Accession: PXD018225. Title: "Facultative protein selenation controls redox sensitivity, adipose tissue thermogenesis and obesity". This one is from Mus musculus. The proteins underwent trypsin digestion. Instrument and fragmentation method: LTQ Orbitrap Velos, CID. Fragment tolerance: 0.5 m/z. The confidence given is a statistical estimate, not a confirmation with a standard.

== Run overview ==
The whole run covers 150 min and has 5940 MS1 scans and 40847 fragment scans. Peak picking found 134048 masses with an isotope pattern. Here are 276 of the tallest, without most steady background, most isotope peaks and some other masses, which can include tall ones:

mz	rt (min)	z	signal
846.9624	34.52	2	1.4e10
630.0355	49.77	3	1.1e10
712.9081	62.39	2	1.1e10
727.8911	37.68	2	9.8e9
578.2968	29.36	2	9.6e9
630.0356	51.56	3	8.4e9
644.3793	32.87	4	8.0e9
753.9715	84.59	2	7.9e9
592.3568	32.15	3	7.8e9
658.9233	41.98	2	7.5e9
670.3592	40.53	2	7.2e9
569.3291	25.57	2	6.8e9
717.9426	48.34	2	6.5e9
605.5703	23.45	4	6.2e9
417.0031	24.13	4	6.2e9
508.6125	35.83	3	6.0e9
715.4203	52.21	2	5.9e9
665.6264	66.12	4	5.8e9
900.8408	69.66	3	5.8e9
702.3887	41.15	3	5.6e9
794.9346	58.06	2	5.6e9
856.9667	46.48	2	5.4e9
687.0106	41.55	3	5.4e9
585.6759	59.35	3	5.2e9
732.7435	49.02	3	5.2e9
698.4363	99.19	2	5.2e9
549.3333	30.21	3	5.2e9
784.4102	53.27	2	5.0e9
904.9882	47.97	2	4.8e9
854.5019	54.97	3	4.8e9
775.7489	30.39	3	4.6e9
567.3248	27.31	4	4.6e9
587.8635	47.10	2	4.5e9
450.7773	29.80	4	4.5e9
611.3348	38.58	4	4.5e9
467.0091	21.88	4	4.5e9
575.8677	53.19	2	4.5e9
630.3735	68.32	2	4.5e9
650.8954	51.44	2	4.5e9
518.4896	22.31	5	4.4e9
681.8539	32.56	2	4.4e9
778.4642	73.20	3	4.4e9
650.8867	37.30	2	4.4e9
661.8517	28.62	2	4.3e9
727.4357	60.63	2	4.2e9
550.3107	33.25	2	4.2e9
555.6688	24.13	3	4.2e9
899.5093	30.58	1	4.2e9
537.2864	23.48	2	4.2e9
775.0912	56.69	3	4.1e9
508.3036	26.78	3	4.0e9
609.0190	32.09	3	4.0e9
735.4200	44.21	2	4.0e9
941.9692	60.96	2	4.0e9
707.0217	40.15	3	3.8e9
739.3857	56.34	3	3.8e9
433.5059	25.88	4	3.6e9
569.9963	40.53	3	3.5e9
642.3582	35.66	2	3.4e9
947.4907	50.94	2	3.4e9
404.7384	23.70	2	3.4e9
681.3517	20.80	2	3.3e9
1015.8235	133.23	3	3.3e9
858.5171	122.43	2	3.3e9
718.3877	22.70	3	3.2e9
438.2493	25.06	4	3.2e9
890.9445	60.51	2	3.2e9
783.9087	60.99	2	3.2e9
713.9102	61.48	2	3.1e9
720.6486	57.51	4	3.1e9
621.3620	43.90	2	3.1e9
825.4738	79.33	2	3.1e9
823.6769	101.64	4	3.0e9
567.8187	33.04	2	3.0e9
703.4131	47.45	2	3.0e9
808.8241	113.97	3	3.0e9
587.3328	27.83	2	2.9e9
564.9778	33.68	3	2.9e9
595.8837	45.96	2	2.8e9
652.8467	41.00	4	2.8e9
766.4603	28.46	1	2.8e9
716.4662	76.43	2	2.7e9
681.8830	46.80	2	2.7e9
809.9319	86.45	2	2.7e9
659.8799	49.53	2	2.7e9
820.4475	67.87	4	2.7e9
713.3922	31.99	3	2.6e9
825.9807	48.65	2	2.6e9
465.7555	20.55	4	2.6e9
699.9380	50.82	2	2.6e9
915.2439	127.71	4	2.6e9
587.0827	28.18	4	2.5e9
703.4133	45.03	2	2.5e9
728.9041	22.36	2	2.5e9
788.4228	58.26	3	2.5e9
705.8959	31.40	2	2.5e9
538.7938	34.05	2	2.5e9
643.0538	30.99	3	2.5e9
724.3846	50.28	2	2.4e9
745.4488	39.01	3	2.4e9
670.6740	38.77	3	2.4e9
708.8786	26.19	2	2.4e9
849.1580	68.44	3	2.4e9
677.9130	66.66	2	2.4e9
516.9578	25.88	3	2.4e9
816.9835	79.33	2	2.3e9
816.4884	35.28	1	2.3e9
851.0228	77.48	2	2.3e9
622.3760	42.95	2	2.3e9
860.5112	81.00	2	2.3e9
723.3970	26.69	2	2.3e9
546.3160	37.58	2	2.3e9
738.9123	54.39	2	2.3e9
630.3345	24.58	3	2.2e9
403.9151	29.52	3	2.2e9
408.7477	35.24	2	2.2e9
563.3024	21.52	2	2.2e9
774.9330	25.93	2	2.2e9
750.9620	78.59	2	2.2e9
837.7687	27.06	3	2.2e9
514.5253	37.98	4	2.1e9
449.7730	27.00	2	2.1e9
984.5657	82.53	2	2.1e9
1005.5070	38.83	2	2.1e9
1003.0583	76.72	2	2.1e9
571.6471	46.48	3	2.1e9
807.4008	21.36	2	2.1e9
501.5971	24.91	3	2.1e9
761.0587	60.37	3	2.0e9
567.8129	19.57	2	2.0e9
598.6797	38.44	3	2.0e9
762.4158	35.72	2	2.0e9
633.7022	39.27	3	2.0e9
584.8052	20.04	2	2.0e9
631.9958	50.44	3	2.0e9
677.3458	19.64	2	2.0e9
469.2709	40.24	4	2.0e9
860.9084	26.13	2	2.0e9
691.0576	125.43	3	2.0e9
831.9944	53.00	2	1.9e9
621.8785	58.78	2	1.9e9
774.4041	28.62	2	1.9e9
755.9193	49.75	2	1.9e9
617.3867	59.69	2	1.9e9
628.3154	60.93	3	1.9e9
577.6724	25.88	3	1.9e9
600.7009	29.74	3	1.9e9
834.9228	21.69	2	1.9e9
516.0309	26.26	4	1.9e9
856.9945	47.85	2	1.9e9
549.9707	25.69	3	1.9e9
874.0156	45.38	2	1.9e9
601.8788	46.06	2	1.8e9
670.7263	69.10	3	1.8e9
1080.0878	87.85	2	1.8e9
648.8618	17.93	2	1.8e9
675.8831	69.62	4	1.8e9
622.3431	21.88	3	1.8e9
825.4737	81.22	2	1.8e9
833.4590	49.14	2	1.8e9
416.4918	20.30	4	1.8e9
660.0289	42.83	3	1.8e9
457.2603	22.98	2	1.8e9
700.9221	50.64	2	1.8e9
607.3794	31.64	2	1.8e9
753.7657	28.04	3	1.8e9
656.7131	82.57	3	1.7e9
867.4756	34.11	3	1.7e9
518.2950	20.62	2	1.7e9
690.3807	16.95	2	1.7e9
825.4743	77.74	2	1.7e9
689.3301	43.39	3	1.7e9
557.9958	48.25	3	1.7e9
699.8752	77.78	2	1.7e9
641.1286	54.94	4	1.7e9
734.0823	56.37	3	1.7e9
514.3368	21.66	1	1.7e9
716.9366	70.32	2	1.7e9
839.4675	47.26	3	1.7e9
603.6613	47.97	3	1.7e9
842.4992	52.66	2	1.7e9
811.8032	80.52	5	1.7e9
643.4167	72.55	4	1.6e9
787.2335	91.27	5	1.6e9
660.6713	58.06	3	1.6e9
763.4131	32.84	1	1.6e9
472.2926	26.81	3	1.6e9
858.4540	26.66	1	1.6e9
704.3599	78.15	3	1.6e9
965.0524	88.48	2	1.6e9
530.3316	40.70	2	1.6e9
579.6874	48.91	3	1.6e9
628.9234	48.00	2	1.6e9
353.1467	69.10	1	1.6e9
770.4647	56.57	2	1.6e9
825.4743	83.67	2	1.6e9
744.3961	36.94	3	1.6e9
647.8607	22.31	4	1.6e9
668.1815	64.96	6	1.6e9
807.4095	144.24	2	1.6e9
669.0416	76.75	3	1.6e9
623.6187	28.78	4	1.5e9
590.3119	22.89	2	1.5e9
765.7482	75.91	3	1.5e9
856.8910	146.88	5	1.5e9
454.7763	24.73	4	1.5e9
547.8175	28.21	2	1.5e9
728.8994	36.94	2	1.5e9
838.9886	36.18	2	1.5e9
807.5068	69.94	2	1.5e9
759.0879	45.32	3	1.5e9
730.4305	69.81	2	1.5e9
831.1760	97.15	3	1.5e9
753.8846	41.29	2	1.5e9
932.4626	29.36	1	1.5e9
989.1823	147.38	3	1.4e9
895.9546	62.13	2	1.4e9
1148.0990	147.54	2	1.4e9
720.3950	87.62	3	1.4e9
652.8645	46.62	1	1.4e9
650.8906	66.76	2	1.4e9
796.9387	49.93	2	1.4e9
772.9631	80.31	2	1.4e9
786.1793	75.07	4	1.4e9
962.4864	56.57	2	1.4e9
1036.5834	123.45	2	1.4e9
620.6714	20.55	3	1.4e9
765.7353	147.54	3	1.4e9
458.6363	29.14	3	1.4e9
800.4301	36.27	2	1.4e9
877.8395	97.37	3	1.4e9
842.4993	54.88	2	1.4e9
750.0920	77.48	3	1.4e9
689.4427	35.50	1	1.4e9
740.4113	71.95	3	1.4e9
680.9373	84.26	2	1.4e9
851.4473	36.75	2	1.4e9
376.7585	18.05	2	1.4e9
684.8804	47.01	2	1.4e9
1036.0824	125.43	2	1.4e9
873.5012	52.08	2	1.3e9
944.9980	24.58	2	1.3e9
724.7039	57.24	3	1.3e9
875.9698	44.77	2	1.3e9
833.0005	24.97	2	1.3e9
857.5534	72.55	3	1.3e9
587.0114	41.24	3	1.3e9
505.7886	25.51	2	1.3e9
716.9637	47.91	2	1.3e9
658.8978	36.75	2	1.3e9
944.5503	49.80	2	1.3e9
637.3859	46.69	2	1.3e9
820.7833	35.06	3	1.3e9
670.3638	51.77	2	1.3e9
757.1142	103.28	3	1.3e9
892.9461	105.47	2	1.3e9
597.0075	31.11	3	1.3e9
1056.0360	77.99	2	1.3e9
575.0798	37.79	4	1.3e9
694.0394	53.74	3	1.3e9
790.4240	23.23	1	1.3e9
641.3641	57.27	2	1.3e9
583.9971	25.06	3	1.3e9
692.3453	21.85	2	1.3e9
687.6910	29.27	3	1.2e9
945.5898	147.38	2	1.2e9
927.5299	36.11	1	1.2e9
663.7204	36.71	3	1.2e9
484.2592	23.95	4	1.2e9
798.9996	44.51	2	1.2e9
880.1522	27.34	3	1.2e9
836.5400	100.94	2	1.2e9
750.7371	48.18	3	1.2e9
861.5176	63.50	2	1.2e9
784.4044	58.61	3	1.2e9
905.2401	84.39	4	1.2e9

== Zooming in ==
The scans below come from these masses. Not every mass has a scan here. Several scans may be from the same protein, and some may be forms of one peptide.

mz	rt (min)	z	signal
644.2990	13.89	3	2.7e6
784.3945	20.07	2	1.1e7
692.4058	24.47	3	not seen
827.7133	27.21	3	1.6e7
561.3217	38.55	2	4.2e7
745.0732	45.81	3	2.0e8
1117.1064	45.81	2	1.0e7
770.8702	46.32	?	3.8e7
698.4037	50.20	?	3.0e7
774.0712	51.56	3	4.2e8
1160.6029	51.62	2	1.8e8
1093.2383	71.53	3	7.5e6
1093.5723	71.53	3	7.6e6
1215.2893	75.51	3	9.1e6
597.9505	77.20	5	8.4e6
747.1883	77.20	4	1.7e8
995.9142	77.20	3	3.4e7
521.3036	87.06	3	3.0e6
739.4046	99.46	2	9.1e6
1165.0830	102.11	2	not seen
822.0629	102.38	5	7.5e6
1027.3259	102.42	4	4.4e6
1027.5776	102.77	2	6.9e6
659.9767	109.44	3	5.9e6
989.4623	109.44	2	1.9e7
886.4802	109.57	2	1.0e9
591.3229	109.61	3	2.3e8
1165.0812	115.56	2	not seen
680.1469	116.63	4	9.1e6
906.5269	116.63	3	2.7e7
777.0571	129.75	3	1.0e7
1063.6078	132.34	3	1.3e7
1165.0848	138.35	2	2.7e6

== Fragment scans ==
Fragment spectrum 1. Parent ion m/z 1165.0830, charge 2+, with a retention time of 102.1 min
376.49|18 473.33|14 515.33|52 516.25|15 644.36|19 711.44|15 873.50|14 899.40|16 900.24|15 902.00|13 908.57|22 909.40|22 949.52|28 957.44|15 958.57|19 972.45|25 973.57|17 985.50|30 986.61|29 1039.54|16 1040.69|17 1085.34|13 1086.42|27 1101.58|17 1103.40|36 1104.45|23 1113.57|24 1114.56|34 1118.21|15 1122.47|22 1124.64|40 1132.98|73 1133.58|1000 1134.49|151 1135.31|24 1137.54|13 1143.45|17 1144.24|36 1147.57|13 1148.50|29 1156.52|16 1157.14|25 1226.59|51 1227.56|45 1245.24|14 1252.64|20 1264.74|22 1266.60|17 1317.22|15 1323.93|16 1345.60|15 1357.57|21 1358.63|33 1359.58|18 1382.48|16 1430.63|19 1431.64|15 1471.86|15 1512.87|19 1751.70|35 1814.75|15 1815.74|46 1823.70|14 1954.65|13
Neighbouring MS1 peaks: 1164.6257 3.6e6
Peaks accounted for: 711.44 y4 | 972.45 y7 | 1103.40 y8 | 515.33 b3 | 985.50 b6 | 1113.57 b7 | 1226.59 b8 | 1357.57 b9 | 1086.42 y8-NH3 | 516.25 b3 iso1 | 973.57 y7 iso1 | 1104.45 y8 iso1 | 1227.56 b8 iso1
Sequence: [+229.1629]-VADEC[+125.0477]IQIMGGM[+15.9949]GFMK[+229.1629]
Match probability: 75%
Other possibilities: [+229.1629]-VADEC[+125.0477]IQIM[+15.9949]GGMGFMK[+229.1629] (confidence 10%); [+229.1629]-VADEC[+125.0477]IQIMGGMGFM[+15.9949]K[+229.1629] (confidence 5%)
Same sequence; the site is what is uncertain.
From: Very long-chain specific acyl-CoA dehydrogenase, mitochondrial (Acadvl, P50544)

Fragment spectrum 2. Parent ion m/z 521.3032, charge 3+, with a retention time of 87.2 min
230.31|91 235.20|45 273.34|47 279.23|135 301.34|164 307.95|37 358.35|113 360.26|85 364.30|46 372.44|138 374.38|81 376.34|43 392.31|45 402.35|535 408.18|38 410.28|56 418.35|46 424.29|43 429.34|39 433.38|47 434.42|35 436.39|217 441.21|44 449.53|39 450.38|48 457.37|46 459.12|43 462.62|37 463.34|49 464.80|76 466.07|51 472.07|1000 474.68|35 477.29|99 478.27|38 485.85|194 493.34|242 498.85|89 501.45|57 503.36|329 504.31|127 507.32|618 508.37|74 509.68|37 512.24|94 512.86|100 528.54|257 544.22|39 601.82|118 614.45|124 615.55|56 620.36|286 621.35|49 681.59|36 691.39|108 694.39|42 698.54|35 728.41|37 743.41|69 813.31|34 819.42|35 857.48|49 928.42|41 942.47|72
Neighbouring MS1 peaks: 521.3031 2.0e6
Peaks accounted for: 360.26 y3 | 507.32 y4 | 620.36 y5 | 691.39 y6 | 819.42 y7 | 410.28 y7++ | 301.34 b1 | 501.45 b3 | 614.45 b4 | 743.41 b5 | 372.44 b5++ | 436.39 b6++ | 472.07 b7++ | 528.54 b8++ | 601.82 b9++ | 694.39 b11++ | 273.34 a1 | 508.37 y4 iso1 | 615.55 b4 iso1 | 621.35 y5 iso1
Sequence: [+229.1629]-ASLLEQALFNAR
Match probability: 99%
From: Microtubule-actin cross-linking factor 1, isoforms 6/7 (Macf1, Q69ZZ9)

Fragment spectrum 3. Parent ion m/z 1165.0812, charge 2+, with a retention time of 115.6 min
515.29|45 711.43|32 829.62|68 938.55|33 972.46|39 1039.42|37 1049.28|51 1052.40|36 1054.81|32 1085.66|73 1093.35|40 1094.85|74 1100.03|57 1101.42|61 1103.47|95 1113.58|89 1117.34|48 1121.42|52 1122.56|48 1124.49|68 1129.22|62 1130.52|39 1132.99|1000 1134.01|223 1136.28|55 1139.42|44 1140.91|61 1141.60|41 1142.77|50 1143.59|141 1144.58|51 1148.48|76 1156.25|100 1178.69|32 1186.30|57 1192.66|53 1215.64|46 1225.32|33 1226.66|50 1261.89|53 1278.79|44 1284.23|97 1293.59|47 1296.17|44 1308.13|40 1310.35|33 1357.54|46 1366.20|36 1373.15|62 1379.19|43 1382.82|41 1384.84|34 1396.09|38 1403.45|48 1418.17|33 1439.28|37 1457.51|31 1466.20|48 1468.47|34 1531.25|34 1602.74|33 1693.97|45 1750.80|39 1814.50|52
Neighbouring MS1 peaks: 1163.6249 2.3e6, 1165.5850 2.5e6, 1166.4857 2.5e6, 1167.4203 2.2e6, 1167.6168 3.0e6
Peaks accounted for: 711.43 y4 | 972.46 y7 | 1103.47 y8 | 515.29 b3 | 1113.58 b7 | 1226.66 b8 | 1357.54 b9 | 1156.25 parent-H2O++
Sequence: [+229.1629]-VADEC[+125.0477]IQIMGGM[+15.9949]GFMK[+229.1629]
Match probability: 55%
Other possibilities: [+229.1629]-VADEC[+125.0477]IQIMGGMGFM[+15.9949]K[+229.1629] (confidence 30%)
Same sequence; the site is what is uncertain.
From: Very long-chain specific acyl-CoA dehydrogenase, mitochondrial (Acadvl, P50544)

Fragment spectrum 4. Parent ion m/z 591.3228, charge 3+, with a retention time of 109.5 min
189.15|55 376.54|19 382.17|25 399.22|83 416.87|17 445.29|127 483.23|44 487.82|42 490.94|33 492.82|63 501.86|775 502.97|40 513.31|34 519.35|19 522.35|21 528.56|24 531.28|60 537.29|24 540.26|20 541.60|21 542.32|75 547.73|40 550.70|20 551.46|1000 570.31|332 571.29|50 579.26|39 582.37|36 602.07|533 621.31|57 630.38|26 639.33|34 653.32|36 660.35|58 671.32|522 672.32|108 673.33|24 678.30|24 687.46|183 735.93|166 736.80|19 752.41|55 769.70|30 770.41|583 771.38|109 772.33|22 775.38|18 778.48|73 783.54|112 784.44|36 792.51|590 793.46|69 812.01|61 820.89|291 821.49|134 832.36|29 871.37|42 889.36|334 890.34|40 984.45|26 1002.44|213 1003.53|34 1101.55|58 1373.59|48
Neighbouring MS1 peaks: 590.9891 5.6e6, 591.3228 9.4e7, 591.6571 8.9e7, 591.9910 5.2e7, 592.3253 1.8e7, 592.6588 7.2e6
Peaks accounted for: 189.15 y2 | 399.22 y4 | 570.31 y6 | 671.32 y7 | 770.41 y8 | 531.28 b3 | 660.35 b4 | 775.38 b5 | 832.36 b6 | 889.36 b7 | 445.29 b7++ | 1002.44 b8 | 501.86 b8++ | 1101.55 b9 | 551.46 b9++ | 602.07 b10++ | 630.38 b11++ | 1373.59 b12 | 687.46 b12++ | 735.93 b13++ | 792.51 b14++ | 820.89 b15++ | 653.32 y7-H2O | 752.41 y8-H2O | 871.37 b7-H2O | 984.45 b8-H2O | 492.82 b8-H2O++ | 542.32 b9-H2O++ | 678.30 b12-H2O++ | 783.54 b14-H2O++ | 812.01 b15-H2O++ | 571.29 y6 iso1 | 672.32 y7 iso1 | 771.38 y8 iso1 | 890.34 b7 iso1 | 1003.53 b8 iso1
Sequence: [+229.1629]-AMVEN[+0.9840]GGLVTGNPLGI
Match probability: 99%
From: Very long-chain specific acyl-CoA dehydrogenase, mitochondrial (Acadvl, P50544)

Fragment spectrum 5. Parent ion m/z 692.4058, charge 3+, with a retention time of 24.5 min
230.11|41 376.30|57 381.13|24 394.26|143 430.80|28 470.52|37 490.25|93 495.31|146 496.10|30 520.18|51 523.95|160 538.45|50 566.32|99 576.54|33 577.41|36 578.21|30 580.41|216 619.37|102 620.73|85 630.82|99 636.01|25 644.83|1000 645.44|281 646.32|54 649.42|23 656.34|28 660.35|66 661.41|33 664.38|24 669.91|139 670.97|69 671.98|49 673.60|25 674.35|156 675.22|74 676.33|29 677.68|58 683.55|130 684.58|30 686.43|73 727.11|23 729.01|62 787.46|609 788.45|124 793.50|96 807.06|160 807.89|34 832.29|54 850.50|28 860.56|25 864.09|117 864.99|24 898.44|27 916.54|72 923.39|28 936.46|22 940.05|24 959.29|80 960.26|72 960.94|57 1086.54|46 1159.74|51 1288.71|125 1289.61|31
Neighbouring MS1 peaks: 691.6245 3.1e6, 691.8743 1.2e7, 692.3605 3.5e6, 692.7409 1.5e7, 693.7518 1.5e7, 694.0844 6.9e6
Peaks accounted for: 376.30 y1 | 490.25 y2 | 619.37 y3 | 787.46 y5 | 394.26 y5++ | 916.54 y6 | 1086.54 y8 | 674.35 b2 | 860.56 b4 | 430.80 b4++ | 495.31 b5++ | 523.95 b6++ | 1159.74 b7 | 580.41 b7++ | 1288.71 b8 | 644.83 b8++ | 729.01 b10++ | 793.50 b11++ | 850.50 b12++ | 898.44 y6-H2O | 656.34 b2-H2O | 675.22 b2 iso1 | 788.45 y5 iso1 | 1289.61 b8 iso1
Sequence: [+229.1629]-K[+229.1629]SSVEGLEPAENK[+229.1629]
Match probability: 99%
From: Signal recognition particle 14 kDa protein (Srp14, P16254)

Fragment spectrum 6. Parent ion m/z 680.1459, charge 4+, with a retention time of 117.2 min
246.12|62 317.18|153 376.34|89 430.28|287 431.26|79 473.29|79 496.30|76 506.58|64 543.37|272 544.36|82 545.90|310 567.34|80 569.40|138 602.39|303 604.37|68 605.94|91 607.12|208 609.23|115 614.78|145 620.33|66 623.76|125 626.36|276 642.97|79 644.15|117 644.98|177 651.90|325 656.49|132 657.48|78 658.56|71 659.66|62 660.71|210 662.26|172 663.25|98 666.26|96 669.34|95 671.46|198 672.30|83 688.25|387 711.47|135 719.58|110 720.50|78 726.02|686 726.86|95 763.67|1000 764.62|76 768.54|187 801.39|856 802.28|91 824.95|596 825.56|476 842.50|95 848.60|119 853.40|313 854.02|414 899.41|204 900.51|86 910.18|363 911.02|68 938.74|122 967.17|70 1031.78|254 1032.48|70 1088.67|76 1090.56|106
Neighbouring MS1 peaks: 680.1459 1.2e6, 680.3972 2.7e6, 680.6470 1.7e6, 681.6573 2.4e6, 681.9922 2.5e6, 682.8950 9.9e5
Peaks accounted for: 246.12 y2 | 317.18 y3 | 430.28 y4 | 543.37 y5 | 656.49 y6 | 842.50 y8 | 899.41 y9 | 711.47 b11++ | 824.95 b13++ | 853.40 b14++ | 910.18 b15++ | 938.74 b16++ | 967.17 b17++ | 1031.78 b18++ | 626.36 b4-NH3 | 768.54 b12++ or y7-NH3 | 431.26 y4 iso1 | 900.51 y9 iso1
Sequence: [+229.1629]-LTQAAVETHLQNLGLGGELLLAAR
Match probability: 99%
From: Atypical kinase COQ8A, mitochondrial (Coq8a, Q60936)

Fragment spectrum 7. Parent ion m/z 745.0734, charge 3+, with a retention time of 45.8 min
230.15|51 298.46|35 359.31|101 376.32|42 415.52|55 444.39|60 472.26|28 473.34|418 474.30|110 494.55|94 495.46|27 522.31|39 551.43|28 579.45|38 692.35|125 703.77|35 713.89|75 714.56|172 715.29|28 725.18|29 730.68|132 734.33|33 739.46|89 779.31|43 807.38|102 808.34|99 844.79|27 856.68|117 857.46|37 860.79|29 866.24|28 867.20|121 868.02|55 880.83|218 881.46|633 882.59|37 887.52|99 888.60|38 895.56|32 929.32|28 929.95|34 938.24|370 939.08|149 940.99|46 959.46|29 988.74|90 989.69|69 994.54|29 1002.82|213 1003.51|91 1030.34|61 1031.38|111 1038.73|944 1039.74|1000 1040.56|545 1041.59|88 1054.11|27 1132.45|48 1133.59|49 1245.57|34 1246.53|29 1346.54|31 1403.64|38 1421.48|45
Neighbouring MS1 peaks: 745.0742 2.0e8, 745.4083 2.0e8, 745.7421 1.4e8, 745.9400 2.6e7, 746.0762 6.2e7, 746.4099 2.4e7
Peaks accounted for: 376.32 y1 | 473.34 y2 | 887.52 y4 | 988.74 y5 | 713.89 y8++ | 856.68 y10++ | 938.24 y11++ | 522.31 b2 | 579.45 b3 | 807.38 b4 | 1132.45 b6 | 1245.57 b7 | 1346.54 b8 | 1403.64 b9 | 880.83 b10++ | 359.31 b1 or y1-NH3 | 739.46 parent-H2O+++ | 474.30 y2 iso1 | 888.60 y4 iso1 | 989.69 y5 iso1 | 1246.53 b7 iso1
Sequence: [+229.1629]-EYGC[+125.0477]PC[+125.0477]ITGK[+229.1629]PK[+229.1629]
Match probability: 99%
From: Elongation factor G, mitochondrial (Gfm1, Q8K0D5)

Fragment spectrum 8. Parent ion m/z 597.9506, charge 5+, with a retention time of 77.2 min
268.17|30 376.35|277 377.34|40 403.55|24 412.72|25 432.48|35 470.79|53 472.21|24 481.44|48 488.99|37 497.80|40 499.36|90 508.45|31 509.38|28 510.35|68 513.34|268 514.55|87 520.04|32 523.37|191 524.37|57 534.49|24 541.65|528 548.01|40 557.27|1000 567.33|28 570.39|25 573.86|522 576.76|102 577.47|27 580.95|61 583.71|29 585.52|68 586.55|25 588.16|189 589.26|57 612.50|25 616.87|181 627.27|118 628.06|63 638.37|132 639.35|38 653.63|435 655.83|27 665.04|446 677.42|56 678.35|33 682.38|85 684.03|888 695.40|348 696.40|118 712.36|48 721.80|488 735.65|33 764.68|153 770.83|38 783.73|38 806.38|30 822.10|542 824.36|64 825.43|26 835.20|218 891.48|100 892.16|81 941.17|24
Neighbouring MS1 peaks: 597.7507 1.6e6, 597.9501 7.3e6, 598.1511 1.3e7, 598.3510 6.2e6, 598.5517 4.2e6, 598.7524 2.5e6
Peaks accounted for: 376.35 y1 | 523.37 y2 | 638.37 y3 | 695.40 y4 | 824.36 y5 | 576.76 b6++ | 835.20 b11++ | 557.27 b11+++ | 891.48 b12++ | 627.27 b13+++ | 665.04 b14+++ | 684.03 b15+++ | 822.10 b19+++ | 677.42 y4-H2O | 721.80 b16+++ or b9++ | 764.68 b17+++ or y12-NH3++ | 377.34 y1 iso1 | 524.37 y2 iso1 | 639.35 y3 iso1 | 696.40 y4 iso1 | 825.43 y5 iso1
Sequence: [+229.1629]-SK[+229.1629]LNHNAAFVQIPIGLEGDFK[+229.1629]
Match probability: 99%
From: Elongation factor G, mitochondrial (Gfm1, Q8K0D5)

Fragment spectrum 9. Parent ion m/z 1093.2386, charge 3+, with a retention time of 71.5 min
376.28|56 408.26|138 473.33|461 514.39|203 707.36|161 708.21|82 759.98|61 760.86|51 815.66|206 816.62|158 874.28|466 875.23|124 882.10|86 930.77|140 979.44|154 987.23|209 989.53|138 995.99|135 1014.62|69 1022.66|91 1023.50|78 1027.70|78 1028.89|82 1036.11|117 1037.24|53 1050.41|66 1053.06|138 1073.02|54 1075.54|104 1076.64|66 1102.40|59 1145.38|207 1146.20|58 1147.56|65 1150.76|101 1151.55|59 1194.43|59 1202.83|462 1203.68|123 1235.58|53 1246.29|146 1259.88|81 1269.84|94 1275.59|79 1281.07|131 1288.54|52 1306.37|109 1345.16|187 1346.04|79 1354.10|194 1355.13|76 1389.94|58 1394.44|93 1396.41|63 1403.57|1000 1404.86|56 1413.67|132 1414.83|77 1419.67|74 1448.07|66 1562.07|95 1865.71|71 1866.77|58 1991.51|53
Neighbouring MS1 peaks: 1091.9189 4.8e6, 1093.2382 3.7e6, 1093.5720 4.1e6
Peaks accounted for: 376.28 y1 | 473.33 y2 | 874.28 y6 | 989.53 y7 | 1075.54 y17++ | 979.44 y22+++ | 815.66 b3 | 408.26 b3++ | 1027.70 b5 | 514.39 b5++ | 1413.67 b9 | 707.36 b9++ | 882.10 b12++ | 995.99 b13++ | 1053.06 b14++ | 1145.38 b16++ | 1202.83 b17++ | 1246.29 b18++ | 1354.10 b20++ | 1403.57 b21++ | 987.23 b13-H2O++ | 1394.44 b21-H2O++ | 875.23 y6 iso1 | 1414.83 b9 iso1
Sequence: [+229.1629]-IK[+229.1629]DPDTGLDGEYC[+125.0477]NALDSSQVPK[+229.1629]
Match probability: 99%
From: Microtubule-actin cross-linking factor 1, isoforms 6/7 (Macf1, Q69ZZ9)

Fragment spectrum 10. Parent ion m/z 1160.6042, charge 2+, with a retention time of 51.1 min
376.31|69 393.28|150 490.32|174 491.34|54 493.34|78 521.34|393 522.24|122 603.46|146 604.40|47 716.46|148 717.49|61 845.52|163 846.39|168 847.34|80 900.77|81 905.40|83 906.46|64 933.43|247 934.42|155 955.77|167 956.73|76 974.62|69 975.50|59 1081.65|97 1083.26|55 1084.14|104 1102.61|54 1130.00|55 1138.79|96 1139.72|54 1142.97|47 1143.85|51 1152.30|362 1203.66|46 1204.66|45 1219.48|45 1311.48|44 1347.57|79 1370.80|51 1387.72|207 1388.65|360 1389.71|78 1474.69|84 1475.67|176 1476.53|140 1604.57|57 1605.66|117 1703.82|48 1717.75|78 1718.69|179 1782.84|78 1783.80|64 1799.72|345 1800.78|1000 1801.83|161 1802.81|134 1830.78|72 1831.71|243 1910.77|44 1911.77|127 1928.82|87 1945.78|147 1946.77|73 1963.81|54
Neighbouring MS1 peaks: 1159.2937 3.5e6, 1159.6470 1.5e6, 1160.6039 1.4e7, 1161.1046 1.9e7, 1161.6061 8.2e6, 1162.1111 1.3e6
Peaks accounted for: 376.31 y1 | 490.32 y2 | 603.46 y3 | 716.46 y4 | 845.52 y5 | 974.62 y6 | 1102.61 y7 | 1203.66 y8 | 1387.72 y10 | 1474.69 y11 | 1799.72 y13 | 900.77 y13++ | 393.28 b1 | 521.34 b2 | 846.39 b4 | 933.43 b5 | 1475.67 b10 | 1604.57 b11 | 1717.75 b12 | 1830.78 b13 | 1370.80 y10-NH3 | 1782.84 y13-NH3 | 493.34 a2 | 905.40 a5 | 491.34 y2 iso1 | 522.24 b2 iso1 | 604.40 y3 iso1 | 717.49 y4 iso1 | 847.34 b4 iso1 | 934.42 b5 iso1 | 1476.53 b10 iso1 | 1783.80 y13-NH3 iso1
Sequence: [+229.1629]-YQPC[+125.0477]SPSTQEELINK[+229.1629]
Match probability: 99%
From: Elongation factor G, mitochondrial (Gfm1, Q8K0D5)

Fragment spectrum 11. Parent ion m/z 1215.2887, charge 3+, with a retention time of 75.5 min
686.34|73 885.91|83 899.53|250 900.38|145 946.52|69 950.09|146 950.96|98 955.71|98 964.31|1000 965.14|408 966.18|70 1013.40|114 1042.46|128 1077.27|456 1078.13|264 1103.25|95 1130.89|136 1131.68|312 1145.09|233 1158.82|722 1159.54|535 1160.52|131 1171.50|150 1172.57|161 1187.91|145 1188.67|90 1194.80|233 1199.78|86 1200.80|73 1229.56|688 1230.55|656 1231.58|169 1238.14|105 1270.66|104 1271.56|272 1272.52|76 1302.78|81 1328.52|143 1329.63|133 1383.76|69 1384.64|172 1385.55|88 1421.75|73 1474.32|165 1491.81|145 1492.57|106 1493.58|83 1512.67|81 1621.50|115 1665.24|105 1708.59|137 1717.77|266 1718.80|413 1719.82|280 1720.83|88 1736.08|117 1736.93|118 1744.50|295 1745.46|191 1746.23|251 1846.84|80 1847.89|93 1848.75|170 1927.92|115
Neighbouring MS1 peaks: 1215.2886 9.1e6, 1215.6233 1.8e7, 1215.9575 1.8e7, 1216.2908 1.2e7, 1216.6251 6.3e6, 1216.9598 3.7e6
Peaks accounted for: 946.52 y10 | 1229.56 y12 | 1328.52 y13 | 1491.81 y14 | 1717.77 y16 | 1846.84 y17 | 1130.89 y19++ | 1187.91 y20++ | 1042.46 b7 | 1171.50 b8 | 1270.66 b9 | 1383.76 b10 | 899.53 b12++ | 964.31 b13++ | 1077.27 b15++ | 1158.82 b16++ | 1230.55 y12 iso1 | 1329.63 y13 iso1 | 1847.89 y17 iso1
Sequence: [+229.1629]-SSMYSQEEVLGK[+229.1629]EPEYVPWTATSGPSGIR
Match probability: 90%
From: Nuclear pore complex protein Nup133 (Nup133, Q8R0G9)

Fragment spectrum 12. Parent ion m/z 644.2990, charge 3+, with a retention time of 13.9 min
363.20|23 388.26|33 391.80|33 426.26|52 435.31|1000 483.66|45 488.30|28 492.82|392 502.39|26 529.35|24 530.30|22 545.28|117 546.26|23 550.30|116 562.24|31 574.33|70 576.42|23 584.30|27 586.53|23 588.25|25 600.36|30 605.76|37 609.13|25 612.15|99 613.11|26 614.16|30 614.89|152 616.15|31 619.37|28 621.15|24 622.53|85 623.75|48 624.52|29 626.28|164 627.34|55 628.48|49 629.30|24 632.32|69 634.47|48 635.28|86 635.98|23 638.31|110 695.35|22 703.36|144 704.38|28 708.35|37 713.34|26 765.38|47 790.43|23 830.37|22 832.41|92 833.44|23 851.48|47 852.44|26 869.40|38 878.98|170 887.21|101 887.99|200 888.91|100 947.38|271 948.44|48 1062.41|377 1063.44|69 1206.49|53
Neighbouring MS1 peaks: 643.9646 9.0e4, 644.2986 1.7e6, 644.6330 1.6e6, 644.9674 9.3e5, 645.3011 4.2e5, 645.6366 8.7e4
Peaks accounted for: 562.24 y5 | 363.20 y6++ | 391.80 y7++ | 869.40 y8 | 435.31 y8++ | 492.82 y9++ | 550.30 y10++ | 614.89 y11++ | 388.26 b2 | 574.33 b3 | 703.36 b4 | 832.41 b5 | 947.38 b6 | 1062.41 b7 | 1206.49 b9 | 878.98 b14++ | 545.28 y5-NH3 | 708.35 y6-NH3 | 765.38 y7-NH3 | 638.31 parent-H2O+++ | 704.38 b4 iso1 | 833.44 b5 iso1 | 948.44 b6 iso1 | 1063.44 b7 iso1
Sequence: [+229.1629]-SAWEEDDSGYGSSRR
Match probability: 99%
From: Pre-mRNA-splicing factor ATP-dependent RNA helicase PRP16 (Dhx38, Q80X98)

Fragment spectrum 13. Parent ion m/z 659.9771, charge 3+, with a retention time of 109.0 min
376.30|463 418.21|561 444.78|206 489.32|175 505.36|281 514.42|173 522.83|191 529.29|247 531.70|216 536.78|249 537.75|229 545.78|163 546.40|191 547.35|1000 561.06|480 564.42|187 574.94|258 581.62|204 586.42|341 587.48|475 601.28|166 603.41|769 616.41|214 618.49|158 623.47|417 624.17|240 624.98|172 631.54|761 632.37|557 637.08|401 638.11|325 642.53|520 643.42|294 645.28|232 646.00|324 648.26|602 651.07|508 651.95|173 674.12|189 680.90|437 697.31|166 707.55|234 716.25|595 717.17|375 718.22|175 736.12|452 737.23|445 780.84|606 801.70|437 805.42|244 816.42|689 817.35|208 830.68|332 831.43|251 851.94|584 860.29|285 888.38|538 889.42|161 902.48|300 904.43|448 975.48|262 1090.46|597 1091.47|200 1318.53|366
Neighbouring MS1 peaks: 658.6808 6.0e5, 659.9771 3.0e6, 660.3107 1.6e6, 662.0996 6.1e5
Peaks accounted for: 418.21 y4 | 547.35 y5 | 888.38 y7 | 444.78 y7++ | 581.62 y9++ | 904.43 b5 | 1090.46 b6 | 545.78 b6++ | 1318.53 b7 | 716.25 b8++ | 780.84 b9++ | 816.42 b10++ | 851.94 b11++ | 902.48 b12++ | 536.78 b6-H2O++ | 889.42 y7 iso1 | 1091.47 b6 iso1
Sequence: [+229.1629]-MLC[+125.0477]DSWC[+125.0477]IEAATR
Match probability: 99%
From: Very long-chain specific acyl-CoA dehydrogenase, mitochondrial (Acadvl, P50544)

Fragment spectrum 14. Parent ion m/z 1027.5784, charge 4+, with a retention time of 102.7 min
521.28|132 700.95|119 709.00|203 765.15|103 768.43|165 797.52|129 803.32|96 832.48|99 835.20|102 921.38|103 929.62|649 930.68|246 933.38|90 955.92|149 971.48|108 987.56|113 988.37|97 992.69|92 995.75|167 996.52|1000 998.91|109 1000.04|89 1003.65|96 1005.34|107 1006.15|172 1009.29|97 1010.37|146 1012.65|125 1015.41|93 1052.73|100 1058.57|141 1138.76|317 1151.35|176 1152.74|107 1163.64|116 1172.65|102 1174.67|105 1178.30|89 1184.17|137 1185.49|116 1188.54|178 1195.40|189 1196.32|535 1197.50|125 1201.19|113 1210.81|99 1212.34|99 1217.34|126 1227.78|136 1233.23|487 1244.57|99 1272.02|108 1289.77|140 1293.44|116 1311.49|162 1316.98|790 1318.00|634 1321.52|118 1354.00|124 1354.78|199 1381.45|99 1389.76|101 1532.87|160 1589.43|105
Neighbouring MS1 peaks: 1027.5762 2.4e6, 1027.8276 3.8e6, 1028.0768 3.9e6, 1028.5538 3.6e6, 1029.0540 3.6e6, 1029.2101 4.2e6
Peaks accounted for: 832.48 y3 | 929.62 y4 | 1227.78 y7 | 765.15 y10++ | 1138.76 y14++ | 1195.40 y15++ | 1196.32 y25+++ | 521.28 b2 | 933.38 b5 | 1233.23 b16++ | 1289.77 b17++ | 1389.76 b19++ | 1532.87 b22++ | 1589.43 b23++ | 1244.57 b26+++ | 1152.74 y6-H2O | 1210.81 y7-NH3 | 930.68 y4 iso1
Sequence: [+229.1629]-YQPC[+125.0477]SPSTQEELINK[+229.1629]YLEATGQLPVK[+229.1629]K[+229.1629] as its M+1 isotope
Match probability: 99%
From: Elongation factor G, mitochondrial (Gfm1, Q8K0D5)

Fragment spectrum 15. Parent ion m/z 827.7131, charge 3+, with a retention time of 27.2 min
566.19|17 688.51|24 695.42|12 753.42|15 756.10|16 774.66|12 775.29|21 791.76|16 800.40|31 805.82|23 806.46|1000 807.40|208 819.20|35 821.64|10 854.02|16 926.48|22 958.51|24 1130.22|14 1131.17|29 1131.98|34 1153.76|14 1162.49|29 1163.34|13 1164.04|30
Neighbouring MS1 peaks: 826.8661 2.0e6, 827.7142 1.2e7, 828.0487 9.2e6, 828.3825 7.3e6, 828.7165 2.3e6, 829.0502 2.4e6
Peaks accounted for: 775.29 b4 | 688.51 b8++ | 958.51 b12++
Sequence: [+229.1629]-SC[+125.0477]TEGK[+229.1629]GEYTM[+15.9949]EYC[+125.0477]R
Match probability: 90%
From: Elongation factor G, mitochondrial (Gfm1, Q8K0D5)

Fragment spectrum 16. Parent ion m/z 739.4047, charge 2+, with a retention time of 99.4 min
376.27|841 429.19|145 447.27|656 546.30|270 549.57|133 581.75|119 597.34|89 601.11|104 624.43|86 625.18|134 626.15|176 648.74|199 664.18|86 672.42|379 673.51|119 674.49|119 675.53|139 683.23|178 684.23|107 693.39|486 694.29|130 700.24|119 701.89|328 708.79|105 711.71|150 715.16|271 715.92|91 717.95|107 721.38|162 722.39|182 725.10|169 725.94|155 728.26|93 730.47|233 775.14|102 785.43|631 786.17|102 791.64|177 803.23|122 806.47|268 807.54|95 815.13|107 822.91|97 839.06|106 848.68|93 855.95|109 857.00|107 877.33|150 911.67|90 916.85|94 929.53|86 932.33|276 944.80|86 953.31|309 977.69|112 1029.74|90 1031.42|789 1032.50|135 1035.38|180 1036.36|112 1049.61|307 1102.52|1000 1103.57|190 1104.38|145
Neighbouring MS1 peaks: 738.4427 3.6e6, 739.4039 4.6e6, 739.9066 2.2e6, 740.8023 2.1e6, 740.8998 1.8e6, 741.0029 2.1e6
Peaks accounted for: 376.27 y1 | 447.27 y2 | 546.30 y3 | 693.39 y4 | 806.47 y5 | 1049.61 y8 | 429.19 b4 | 672.42 b7 | 785.43 b8 | 932.33 b9 | 1031.42 b10 | 1102.52 b11 | 730.47 parent-H2O++ | 673.51 b7 iso1 | 694.29 y4 iso1 | 807.54 y5 iso1 | 1103.57 b11 iso1
Sequence: [+42.0106]-AAMLGDAIM[+15.9949]VAK[+229.1629]
Match probability: 99%
From: Atypical kinase COQ8A, mitochondrial (Coq8a, Q60936)

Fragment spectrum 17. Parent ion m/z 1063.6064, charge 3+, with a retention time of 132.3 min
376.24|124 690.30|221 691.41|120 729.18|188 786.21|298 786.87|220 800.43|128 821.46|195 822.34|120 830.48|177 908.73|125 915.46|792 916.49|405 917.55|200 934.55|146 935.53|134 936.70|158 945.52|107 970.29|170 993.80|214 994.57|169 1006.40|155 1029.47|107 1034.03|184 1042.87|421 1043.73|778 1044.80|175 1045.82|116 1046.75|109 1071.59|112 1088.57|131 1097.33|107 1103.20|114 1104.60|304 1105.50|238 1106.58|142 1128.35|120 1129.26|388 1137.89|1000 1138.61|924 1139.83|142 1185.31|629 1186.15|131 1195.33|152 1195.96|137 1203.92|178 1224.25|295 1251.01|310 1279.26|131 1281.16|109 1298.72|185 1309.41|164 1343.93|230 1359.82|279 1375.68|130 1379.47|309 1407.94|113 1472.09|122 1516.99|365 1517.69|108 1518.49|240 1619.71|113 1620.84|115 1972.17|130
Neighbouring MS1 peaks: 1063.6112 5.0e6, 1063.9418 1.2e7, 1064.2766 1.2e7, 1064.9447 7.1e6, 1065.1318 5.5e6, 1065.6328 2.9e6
Peaks accounted for: 376.24 y1 | 690.30 y5 | 821.46 y6 | 934.55 y7 | 1104.60 y9 | 1203.92 y10 | 1137.89 y18++ | 1195.33 y19++ | 800.43 b6 | 915.46 b7 | 786.21 b11++ | 936.70 b14++ | 993.80 b15++ | 1042.87 b16++ | 1128.35 b18++ | 1029.47 y8-H2O | 1034.03 b16-H2O++ | 729.18 b10++ or y17-H2O+++ | 1071.59 b17++ or a9 | 691.41 y5 iso1 | 822.34 y6 iso1 | 916.49 b7 iso1 | 1105.50 y9 iso1
Sequence: [+229.1629]-ELTGLGN[+0.9840]ALK[+229.1629]NPFGNVGLLMGEAGK[+229.1629]
Match probability: 95%
From: Very long-chain specific acyl-CoA dehydrogenase, mitochondrial (Acadvl, P50544)

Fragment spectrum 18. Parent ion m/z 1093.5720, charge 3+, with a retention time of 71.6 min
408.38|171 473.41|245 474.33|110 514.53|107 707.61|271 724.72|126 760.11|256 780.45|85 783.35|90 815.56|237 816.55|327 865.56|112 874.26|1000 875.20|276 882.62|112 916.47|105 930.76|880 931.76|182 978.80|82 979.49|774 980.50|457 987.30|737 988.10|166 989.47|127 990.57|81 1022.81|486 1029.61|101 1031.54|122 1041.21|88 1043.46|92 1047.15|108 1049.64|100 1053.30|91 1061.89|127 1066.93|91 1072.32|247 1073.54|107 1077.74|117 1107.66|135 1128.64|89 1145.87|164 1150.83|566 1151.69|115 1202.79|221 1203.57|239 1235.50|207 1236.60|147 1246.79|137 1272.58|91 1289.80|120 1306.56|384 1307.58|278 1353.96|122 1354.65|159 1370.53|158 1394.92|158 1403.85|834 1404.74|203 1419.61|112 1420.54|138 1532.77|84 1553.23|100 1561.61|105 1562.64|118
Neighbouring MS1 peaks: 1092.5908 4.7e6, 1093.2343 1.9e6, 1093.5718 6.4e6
Compared with scan 9, this peptide measures about 1.00 Da heavier. The peaks in common include that scan's b5++, b9++, b16++, b21++, y2, y6, y7 and y22+++.
Peaks accounted for: 473.41 y2 | 874.26 y6 | 989.47 y7 | 979.49 y22+++ | 815.56 b3 | 408.38 b3++ | 514.53 b5++ | 1128.64 b6 | 707.61 b9++ | 1145.87 b16++ | 1203.57 b17++ | 1246.79 b18++ | 1403.85 b21++ | 987.30 b13-H2O++ | 1394.92 b21-H2O++ | 875.20 y6 iso1 | 990.57 y7 iso1
Sequence: [+229.1629]-IK[+229.1629]DPDTGLDGEYC[+125.0477]N[+0.9840]ALDSSQVPK[+229.1629]
Match probability: 50%
Other possibilities: [+229.1629]-IK[+229.1629]DPDTGLDGEYC[+125.0477]NALDSSQVPK[+229.1629] as its M+1 isotope (confidence 35%)
The extra dalton could be deamidation or an isotope peak.
From: Microtubule-actin cross-linking factor 1, isoforms 6/7 (Macf1, Q69ZZ9)

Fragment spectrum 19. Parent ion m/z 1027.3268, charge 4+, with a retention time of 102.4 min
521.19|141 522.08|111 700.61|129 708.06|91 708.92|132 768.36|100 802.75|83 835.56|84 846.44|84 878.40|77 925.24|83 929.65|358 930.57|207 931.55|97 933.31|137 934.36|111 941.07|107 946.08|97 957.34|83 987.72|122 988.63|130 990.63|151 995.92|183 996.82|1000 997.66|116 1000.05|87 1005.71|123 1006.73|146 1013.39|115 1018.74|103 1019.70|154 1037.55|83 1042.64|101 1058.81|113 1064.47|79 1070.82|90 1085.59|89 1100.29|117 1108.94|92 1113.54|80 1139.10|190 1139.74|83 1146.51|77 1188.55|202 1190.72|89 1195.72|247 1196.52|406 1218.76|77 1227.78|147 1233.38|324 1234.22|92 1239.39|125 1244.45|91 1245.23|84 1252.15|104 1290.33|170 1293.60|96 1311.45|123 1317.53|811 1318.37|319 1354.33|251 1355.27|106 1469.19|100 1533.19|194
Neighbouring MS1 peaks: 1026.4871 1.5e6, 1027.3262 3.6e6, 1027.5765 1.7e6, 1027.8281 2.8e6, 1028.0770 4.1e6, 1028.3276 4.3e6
Compared with scan 10, the neutral mass is about 1786.08 Da heavier. Recurring here: scan 10's b2, b4 and b5.
Peaks accounted for: 929.65 y4 | 1042.64 y5 | 1227.78 y7 | 700.61 y9++ | 1139.10 y14++ | 1252.15 y16++ | 1058.81 y22+++ | 521.19 b2 | 846.44 b4 | 933.31 b5 | 1218.76 b8 | 1233.38 b16++ | 1354.33 b18++ | 1469.19 b21++ | 1533.19 b22++ | 1244.45 b26+++ | 1013.39 b6-NH3 | 930.57 y4 iso1
Sequence: [+229.1629]-YQPC[+125.0477]SPSTQEELINK[+229.1629]YLEATGQLPVK[+229.1629]K[+229.1629]
Match probability: 99%
From: Elongation factor G, mitochondrial (Gfm1, Q8K0D5)

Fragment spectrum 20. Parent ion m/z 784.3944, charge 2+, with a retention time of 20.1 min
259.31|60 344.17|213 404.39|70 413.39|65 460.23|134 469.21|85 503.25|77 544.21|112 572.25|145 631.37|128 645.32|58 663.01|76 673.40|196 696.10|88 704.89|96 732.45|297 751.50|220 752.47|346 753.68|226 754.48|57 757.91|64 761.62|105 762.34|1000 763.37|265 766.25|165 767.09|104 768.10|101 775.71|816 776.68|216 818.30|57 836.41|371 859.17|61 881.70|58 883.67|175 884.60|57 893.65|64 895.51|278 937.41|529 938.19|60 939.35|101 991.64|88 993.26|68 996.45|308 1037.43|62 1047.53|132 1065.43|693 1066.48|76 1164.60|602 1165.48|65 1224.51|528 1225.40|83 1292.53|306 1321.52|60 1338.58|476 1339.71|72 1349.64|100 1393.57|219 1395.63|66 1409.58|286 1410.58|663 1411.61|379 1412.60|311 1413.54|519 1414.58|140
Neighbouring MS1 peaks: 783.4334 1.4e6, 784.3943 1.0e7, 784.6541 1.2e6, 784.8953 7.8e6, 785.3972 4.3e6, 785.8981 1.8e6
Peaks accounted for: 404.39 y3 | 503.25 y4 | 631.37 y5 | 732.45 y6 | 895.51 y7 | 996.45 y8 | 1224.51 y9 | 344.17 b1 | 572.25 b2 | 673.40 b3 | 836.41 b4 | 937.41 b5 | 1065.43 b6 | 1164.60 b7 | 1292.53 b8 | 1393.57 b9 | 259.31 y2-NH3 | 818.30 b4-H2O | 1047.53 b6-H2O | 544.21 a2 | 645.32 a3 | 1037.43 a6 | 775.71 parent-H2O++ | 1066.48 b6 iso1 | 1165.48 b7 iso1 | 1225.40 y9 iso1
Sequence: [+229.1629]-NC[+125.0477]TYTQVQTR
Match probability: 99%
From: Transcription elongation factor A protein 1 (Tcea1, P10711) (or a close relative)

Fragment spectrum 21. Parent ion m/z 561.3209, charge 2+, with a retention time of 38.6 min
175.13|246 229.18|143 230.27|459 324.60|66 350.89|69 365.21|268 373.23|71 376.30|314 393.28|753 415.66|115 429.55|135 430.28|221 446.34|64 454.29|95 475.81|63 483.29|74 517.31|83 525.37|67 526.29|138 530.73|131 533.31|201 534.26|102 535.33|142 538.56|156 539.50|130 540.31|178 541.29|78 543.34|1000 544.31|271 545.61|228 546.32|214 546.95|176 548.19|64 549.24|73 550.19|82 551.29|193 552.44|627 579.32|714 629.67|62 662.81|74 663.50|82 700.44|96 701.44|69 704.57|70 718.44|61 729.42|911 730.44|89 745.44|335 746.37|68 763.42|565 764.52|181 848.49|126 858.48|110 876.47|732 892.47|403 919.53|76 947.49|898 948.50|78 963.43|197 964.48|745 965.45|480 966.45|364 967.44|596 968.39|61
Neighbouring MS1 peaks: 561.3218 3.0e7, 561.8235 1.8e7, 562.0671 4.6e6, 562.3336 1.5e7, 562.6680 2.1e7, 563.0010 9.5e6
Peaks accounted for: 175.13 y1 | 446.34 y4 | 543.34 y5 | 729.42 y6 | 393.28 b1 | 579.32 b2 | 763.42 b4 | 876.47 b5 | 947.49 b6 | 229.18 y2-NH3 | 525.37 y5-H2O | 526.29 y5-NH3 | 745.44 b4-H2O | 858.48 b5-H2O | 365.21 a1 | 551.29 a2 | 848.49 a5 | 919.53 a6 | 552.44 parent-H2O++ | 544.31 y5 iso1 | 730.44 y6 iso1 | 746.37 b4-H2O iso1 | 764.52 b4 iso1 | 948.50 b6 iso1
Sequence: [+229.1629]-YWPSLAR
Match probability: 99%
From: Nuclear pore complex protein Nup133 (Nup133, Q8R0G9)

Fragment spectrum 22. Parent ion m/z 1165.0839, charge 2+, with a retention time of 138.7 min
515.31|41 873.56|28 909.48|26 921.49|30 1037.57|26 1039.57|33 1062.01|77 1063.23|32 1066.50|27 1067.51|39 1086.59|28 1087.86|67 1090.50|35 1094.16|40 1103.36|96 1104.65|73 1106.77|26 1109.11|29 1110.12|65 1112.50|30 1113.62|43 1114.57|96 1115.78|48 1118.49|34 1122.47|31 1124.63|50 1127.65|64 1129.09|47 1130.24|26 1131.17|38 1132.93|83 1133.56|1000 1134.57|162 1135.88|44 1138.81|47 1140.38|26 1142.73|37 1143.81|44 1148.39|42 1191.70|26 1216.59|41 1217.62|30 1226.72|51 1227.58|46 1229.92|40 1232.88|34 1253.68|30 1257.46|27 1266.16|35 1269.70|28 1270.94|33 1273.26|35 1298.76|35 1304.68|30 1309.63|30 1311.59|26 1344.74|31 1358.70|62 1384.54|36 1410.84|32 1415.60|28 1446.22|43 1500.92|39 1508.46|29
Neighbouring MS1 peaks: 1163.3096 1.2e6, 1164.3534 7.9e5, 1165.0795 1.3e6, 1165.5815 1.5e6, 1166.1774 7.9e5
Peaks accounted for: 1103.36 y8 | 1216.59 y9 | 1344.74 y10 | 515.31 b3 | 1113.62 b7 | 1226.72 b8 | 1086.59 y8-NH3 | 1217.62 y9 iso1 | 1227.58 b8 iso1
Sequence: [+229.1629]-VADEC[+125.0477]IQIMGGM[+15.9949]GFMK[+229.1629]
Match probability: 35%
Other possibilities: [+229.1629]-VADEC[+125.0477]IQIM[+15.9949]GGMGFMK[+229.1629] (confidence 30%); [+229.1629]-VADEC[+125.0477]IQIMGGMGFM[+15.9949]K[+229.1629] (confidence 25%)
Same sequence; the site is what is uncertain.
From: Very long-chain specific acyl-CoA dehydrogenase, mitochondrial (Acadvl, P50544)

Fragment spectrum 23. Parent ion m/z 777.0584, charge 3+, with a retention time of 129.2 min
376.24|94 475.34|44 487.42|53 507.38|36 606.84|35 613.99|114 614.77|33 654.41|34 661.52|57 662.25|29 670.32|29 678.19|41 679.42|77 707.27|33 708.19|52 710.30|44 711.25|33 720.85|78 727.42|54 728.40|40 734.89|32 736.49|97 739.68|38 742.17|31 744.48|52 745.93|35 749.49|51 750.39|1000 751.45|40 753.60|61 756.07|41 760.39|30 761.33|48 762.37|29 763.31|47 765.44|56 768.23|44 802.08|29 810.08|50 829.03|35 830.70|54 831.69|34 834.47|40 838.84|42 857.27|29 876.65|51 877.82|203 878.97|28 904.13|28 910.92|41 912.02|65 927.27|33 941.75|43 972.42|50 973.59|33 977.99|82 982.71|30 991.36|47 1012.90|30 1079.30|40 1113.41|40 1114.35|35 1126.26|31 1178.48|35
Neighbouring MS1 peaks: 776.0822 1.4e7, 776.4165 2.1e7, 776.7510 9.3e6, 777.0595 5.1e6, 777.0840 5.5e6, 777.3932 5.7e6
Peaks accounted for: 376.24 y1 | 507.38 y2 | 654.41 y3 | 972.42 y7 | 1113.41 b7 | 613.99 b8++ | 736.49 b11++ | 973.59 y7 iso1 | 1114.35 b7 iso1
Sequence: [+229.1629]-VADEC[+125.0477]IQIMGGM[+15.9949]GFMK[+229.1629]
Match probability: 70%
Other possibilities: [+229.1629]-VADEC[+125.0477]IQIMGGMGFM[+15.9949]K[+229.1629] (confidence 20%)
Same sequence; the site is what is uncertain.
From: Very long-chain specific acyl-CoA dehydrogenase, mitochondrial (Acadvl, P50544)

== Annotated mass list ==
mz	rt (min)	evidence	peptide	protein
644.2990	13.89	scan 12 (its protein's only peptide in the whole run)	[+229.1629]-SAWEEDDSGYGSSRR	Dhx38 (rests on one peptide)
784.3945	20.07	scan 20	[+229.1629]-NC[+125.0477]TYTQVQTR	Tcea1 (or a close relative)
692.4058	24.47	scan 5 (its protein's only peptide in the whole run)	[+229.1629]-K[+229.1629]SSVEGLEPAENK[+229.1629]	Srp14 (rests on one peptide)
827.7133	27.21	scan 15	[+229.1629]-SC[+125.0477]TEGK[+229.1629]GEYTM[+15.9949]EYC[+125.0477]R	Gfm1
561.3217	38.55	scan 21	[+229.1629]-YWPSLAR	Nup133
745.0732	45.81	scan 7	[+229.1629]-EYGC[+125.0477]PC[+125.0477]ITGK[+229.1629]PK[+229.1629]	Gfm1
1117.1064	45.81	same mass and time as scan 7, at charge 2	[+229.1629]-EYGC[+125.0477]PC[+125.0477]ITGK[+229.1629]PK[+229.1629]	Gfm1
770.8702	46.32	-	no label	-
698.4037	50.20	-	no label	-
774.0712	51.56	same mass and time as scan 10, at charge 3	[+229.1629]-YQPC[+125.0477]SPSTQEELINK[+229.1629]	Gfm1
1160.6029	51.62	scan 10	[+229.1629]-YQPC[+125.0477]SPSTQEELINK[+229.1629]	Gfm1
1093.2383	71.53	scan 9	[+229.1629]-IK[+229.1629]DPDTGLDGEYC[+125.0477]NALDSSQVPK[+229.1629]	Macf1
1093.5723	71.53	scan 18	[+229.1629]-IK[+229.1629]DPDTGLDGEYC[+125.0477]N[+0.9840]ALDSSQVPK[+229.1629] (uncertain)	Macf1
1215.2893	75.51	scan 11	[+229.1629]-SSMYSQEEVLGK[+229.1629]EPEYVPWTATSGPSGIR	Nup133
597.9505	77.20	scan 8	[+229.1629]-SK[+229.1629]LNHNAAFVQIPIGLEGDFK[+229.1629]	Gfm1
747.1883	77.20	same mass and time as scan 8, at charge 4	[+229.1629]-SK[+229.1629]LNHNAAFVQIPIGLEGDFK[+229.1629]	Gfm1
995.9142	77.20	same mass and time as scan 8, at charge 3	[+229.1629]-SK[+229.1629]LNHNAAFVQIPIGLEGDFK[+229.1629]	Gfm1
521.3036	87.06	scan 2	[+229.1629]-ASLLEQALFNAR	Macf1
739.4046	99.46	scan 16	[+42.0106]-AAMLGDAIM[+15.9949]VAK[+229.1629]	Coq8a
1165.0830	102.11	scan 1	[+229.1629]-VADEC[+125.0477]IQIMGGM[+15.9949]GFMK[+229.1629] (site uncertain)	Acadvl
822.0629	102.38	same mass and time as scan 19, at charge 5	[+229.1629]-YQPC[+125.0477]SPSTQEELINK[+229.1629]YLEATGQLPVK[+229.1629]K[+229.1629]	Gfm1
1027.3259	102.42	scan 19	[+229.1629]-YQPC[+125.0477]SPSTQEELINK[+229.1629]YLEATGQLPVK[+229.1629]K[+229.1629]	Gfm1
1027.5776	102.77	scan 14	[+229.1629]-YQPC[+125.0477]SPSTQEELINK[+229.1629]YLEATGQLPVK[+229.1629]K[+229.1629] as its M+1 isotope	Gfm1
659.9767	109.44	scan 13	[+229.1629]-MLC[+125.0477]DSWC[+125.0477]IEAATR	Acadvl
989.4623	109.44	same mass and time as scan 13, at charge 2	[+229.1629]-MLC[+125.0477]DSWC[+125.0477]IEAATR	Acadvl
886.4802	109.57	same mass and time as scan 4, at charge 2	[+229.1629]-AMVEN[+0.9840]GGLVTGNPLGI	Acadvl
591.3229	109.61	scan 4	[+229.1629]-AMVEN[+0.9840]GGLVTGNPLGI	Acadvl
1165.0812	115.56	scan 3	[+229.1629]-VADEC[+125.0477]IQIMGGM[+15.9949]GFMK[+229.1629] (site uncertain)	Acadvl
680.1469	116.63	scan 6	[+229.1629]-LTQAAVETHLQNLGLGGELLLAAR	Coq8a
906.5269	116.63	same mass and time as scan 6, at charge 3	[+229.1629]-LTQAAVETHLQNLGLGGELLLAAR	Coq8a
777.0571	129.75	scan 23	[+229.1629]-VADEC[+125.0477]IQIMGGM[+15.9949]GFMK[+229.1629] (site uncertain)	Acadvl
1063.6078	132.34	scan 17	[+229.1629]-ELTGLGN[+0.9840]ALK[+229.1629]NPFGNVGLLMGEAGK[+229.1629]	Acadvl
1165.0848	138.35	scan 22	[+229.1629]-VADEC[+125.0477]IQIMGGM[+15.9949]GFMK[+229.1629] (site uncertain)	Acadvl

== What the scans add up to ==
- Scans 1, 3, 4, 13, 17, 22 and 23: 4 peptides of Very long-chain specific acyl-CoA dehydrogenase, mitochondrial (Acadvl, P50544). These scans cover residues 430-445, 484-508, 602-614 and 641-656 of its 656 residues.
- Scans 2, 9 and 18: 2 peptides of Microtubule-actin cross-linking factor 1, isoforms 6/7 (Macf1, Q69ZZ9). These scans cover residues 523-545 and 1367-1378 of its 3305 residues.
- Scans 6 and 16: 2 peptides of Atypical kinase COQ8A, mitochondrial (Coq8a, Q60936). These scans cover residues 2-13 and 18-41 of its 645 residues.
- Scans 7, 8, 10, 14, 15 and 19: 5 peptides of Elongation factor G, mitochondrial (Gfm1, Q8K0D5). These scans cover residues 193-213, 511-522 and 705-746 of its 751 residues.
- Scans 11 and 21: 2 peptides of Nuclear pore complex protein Nup133 (Nup133, Q8R0G9). These scans cover residues 185-191 and 746-774 of its 1155 residues.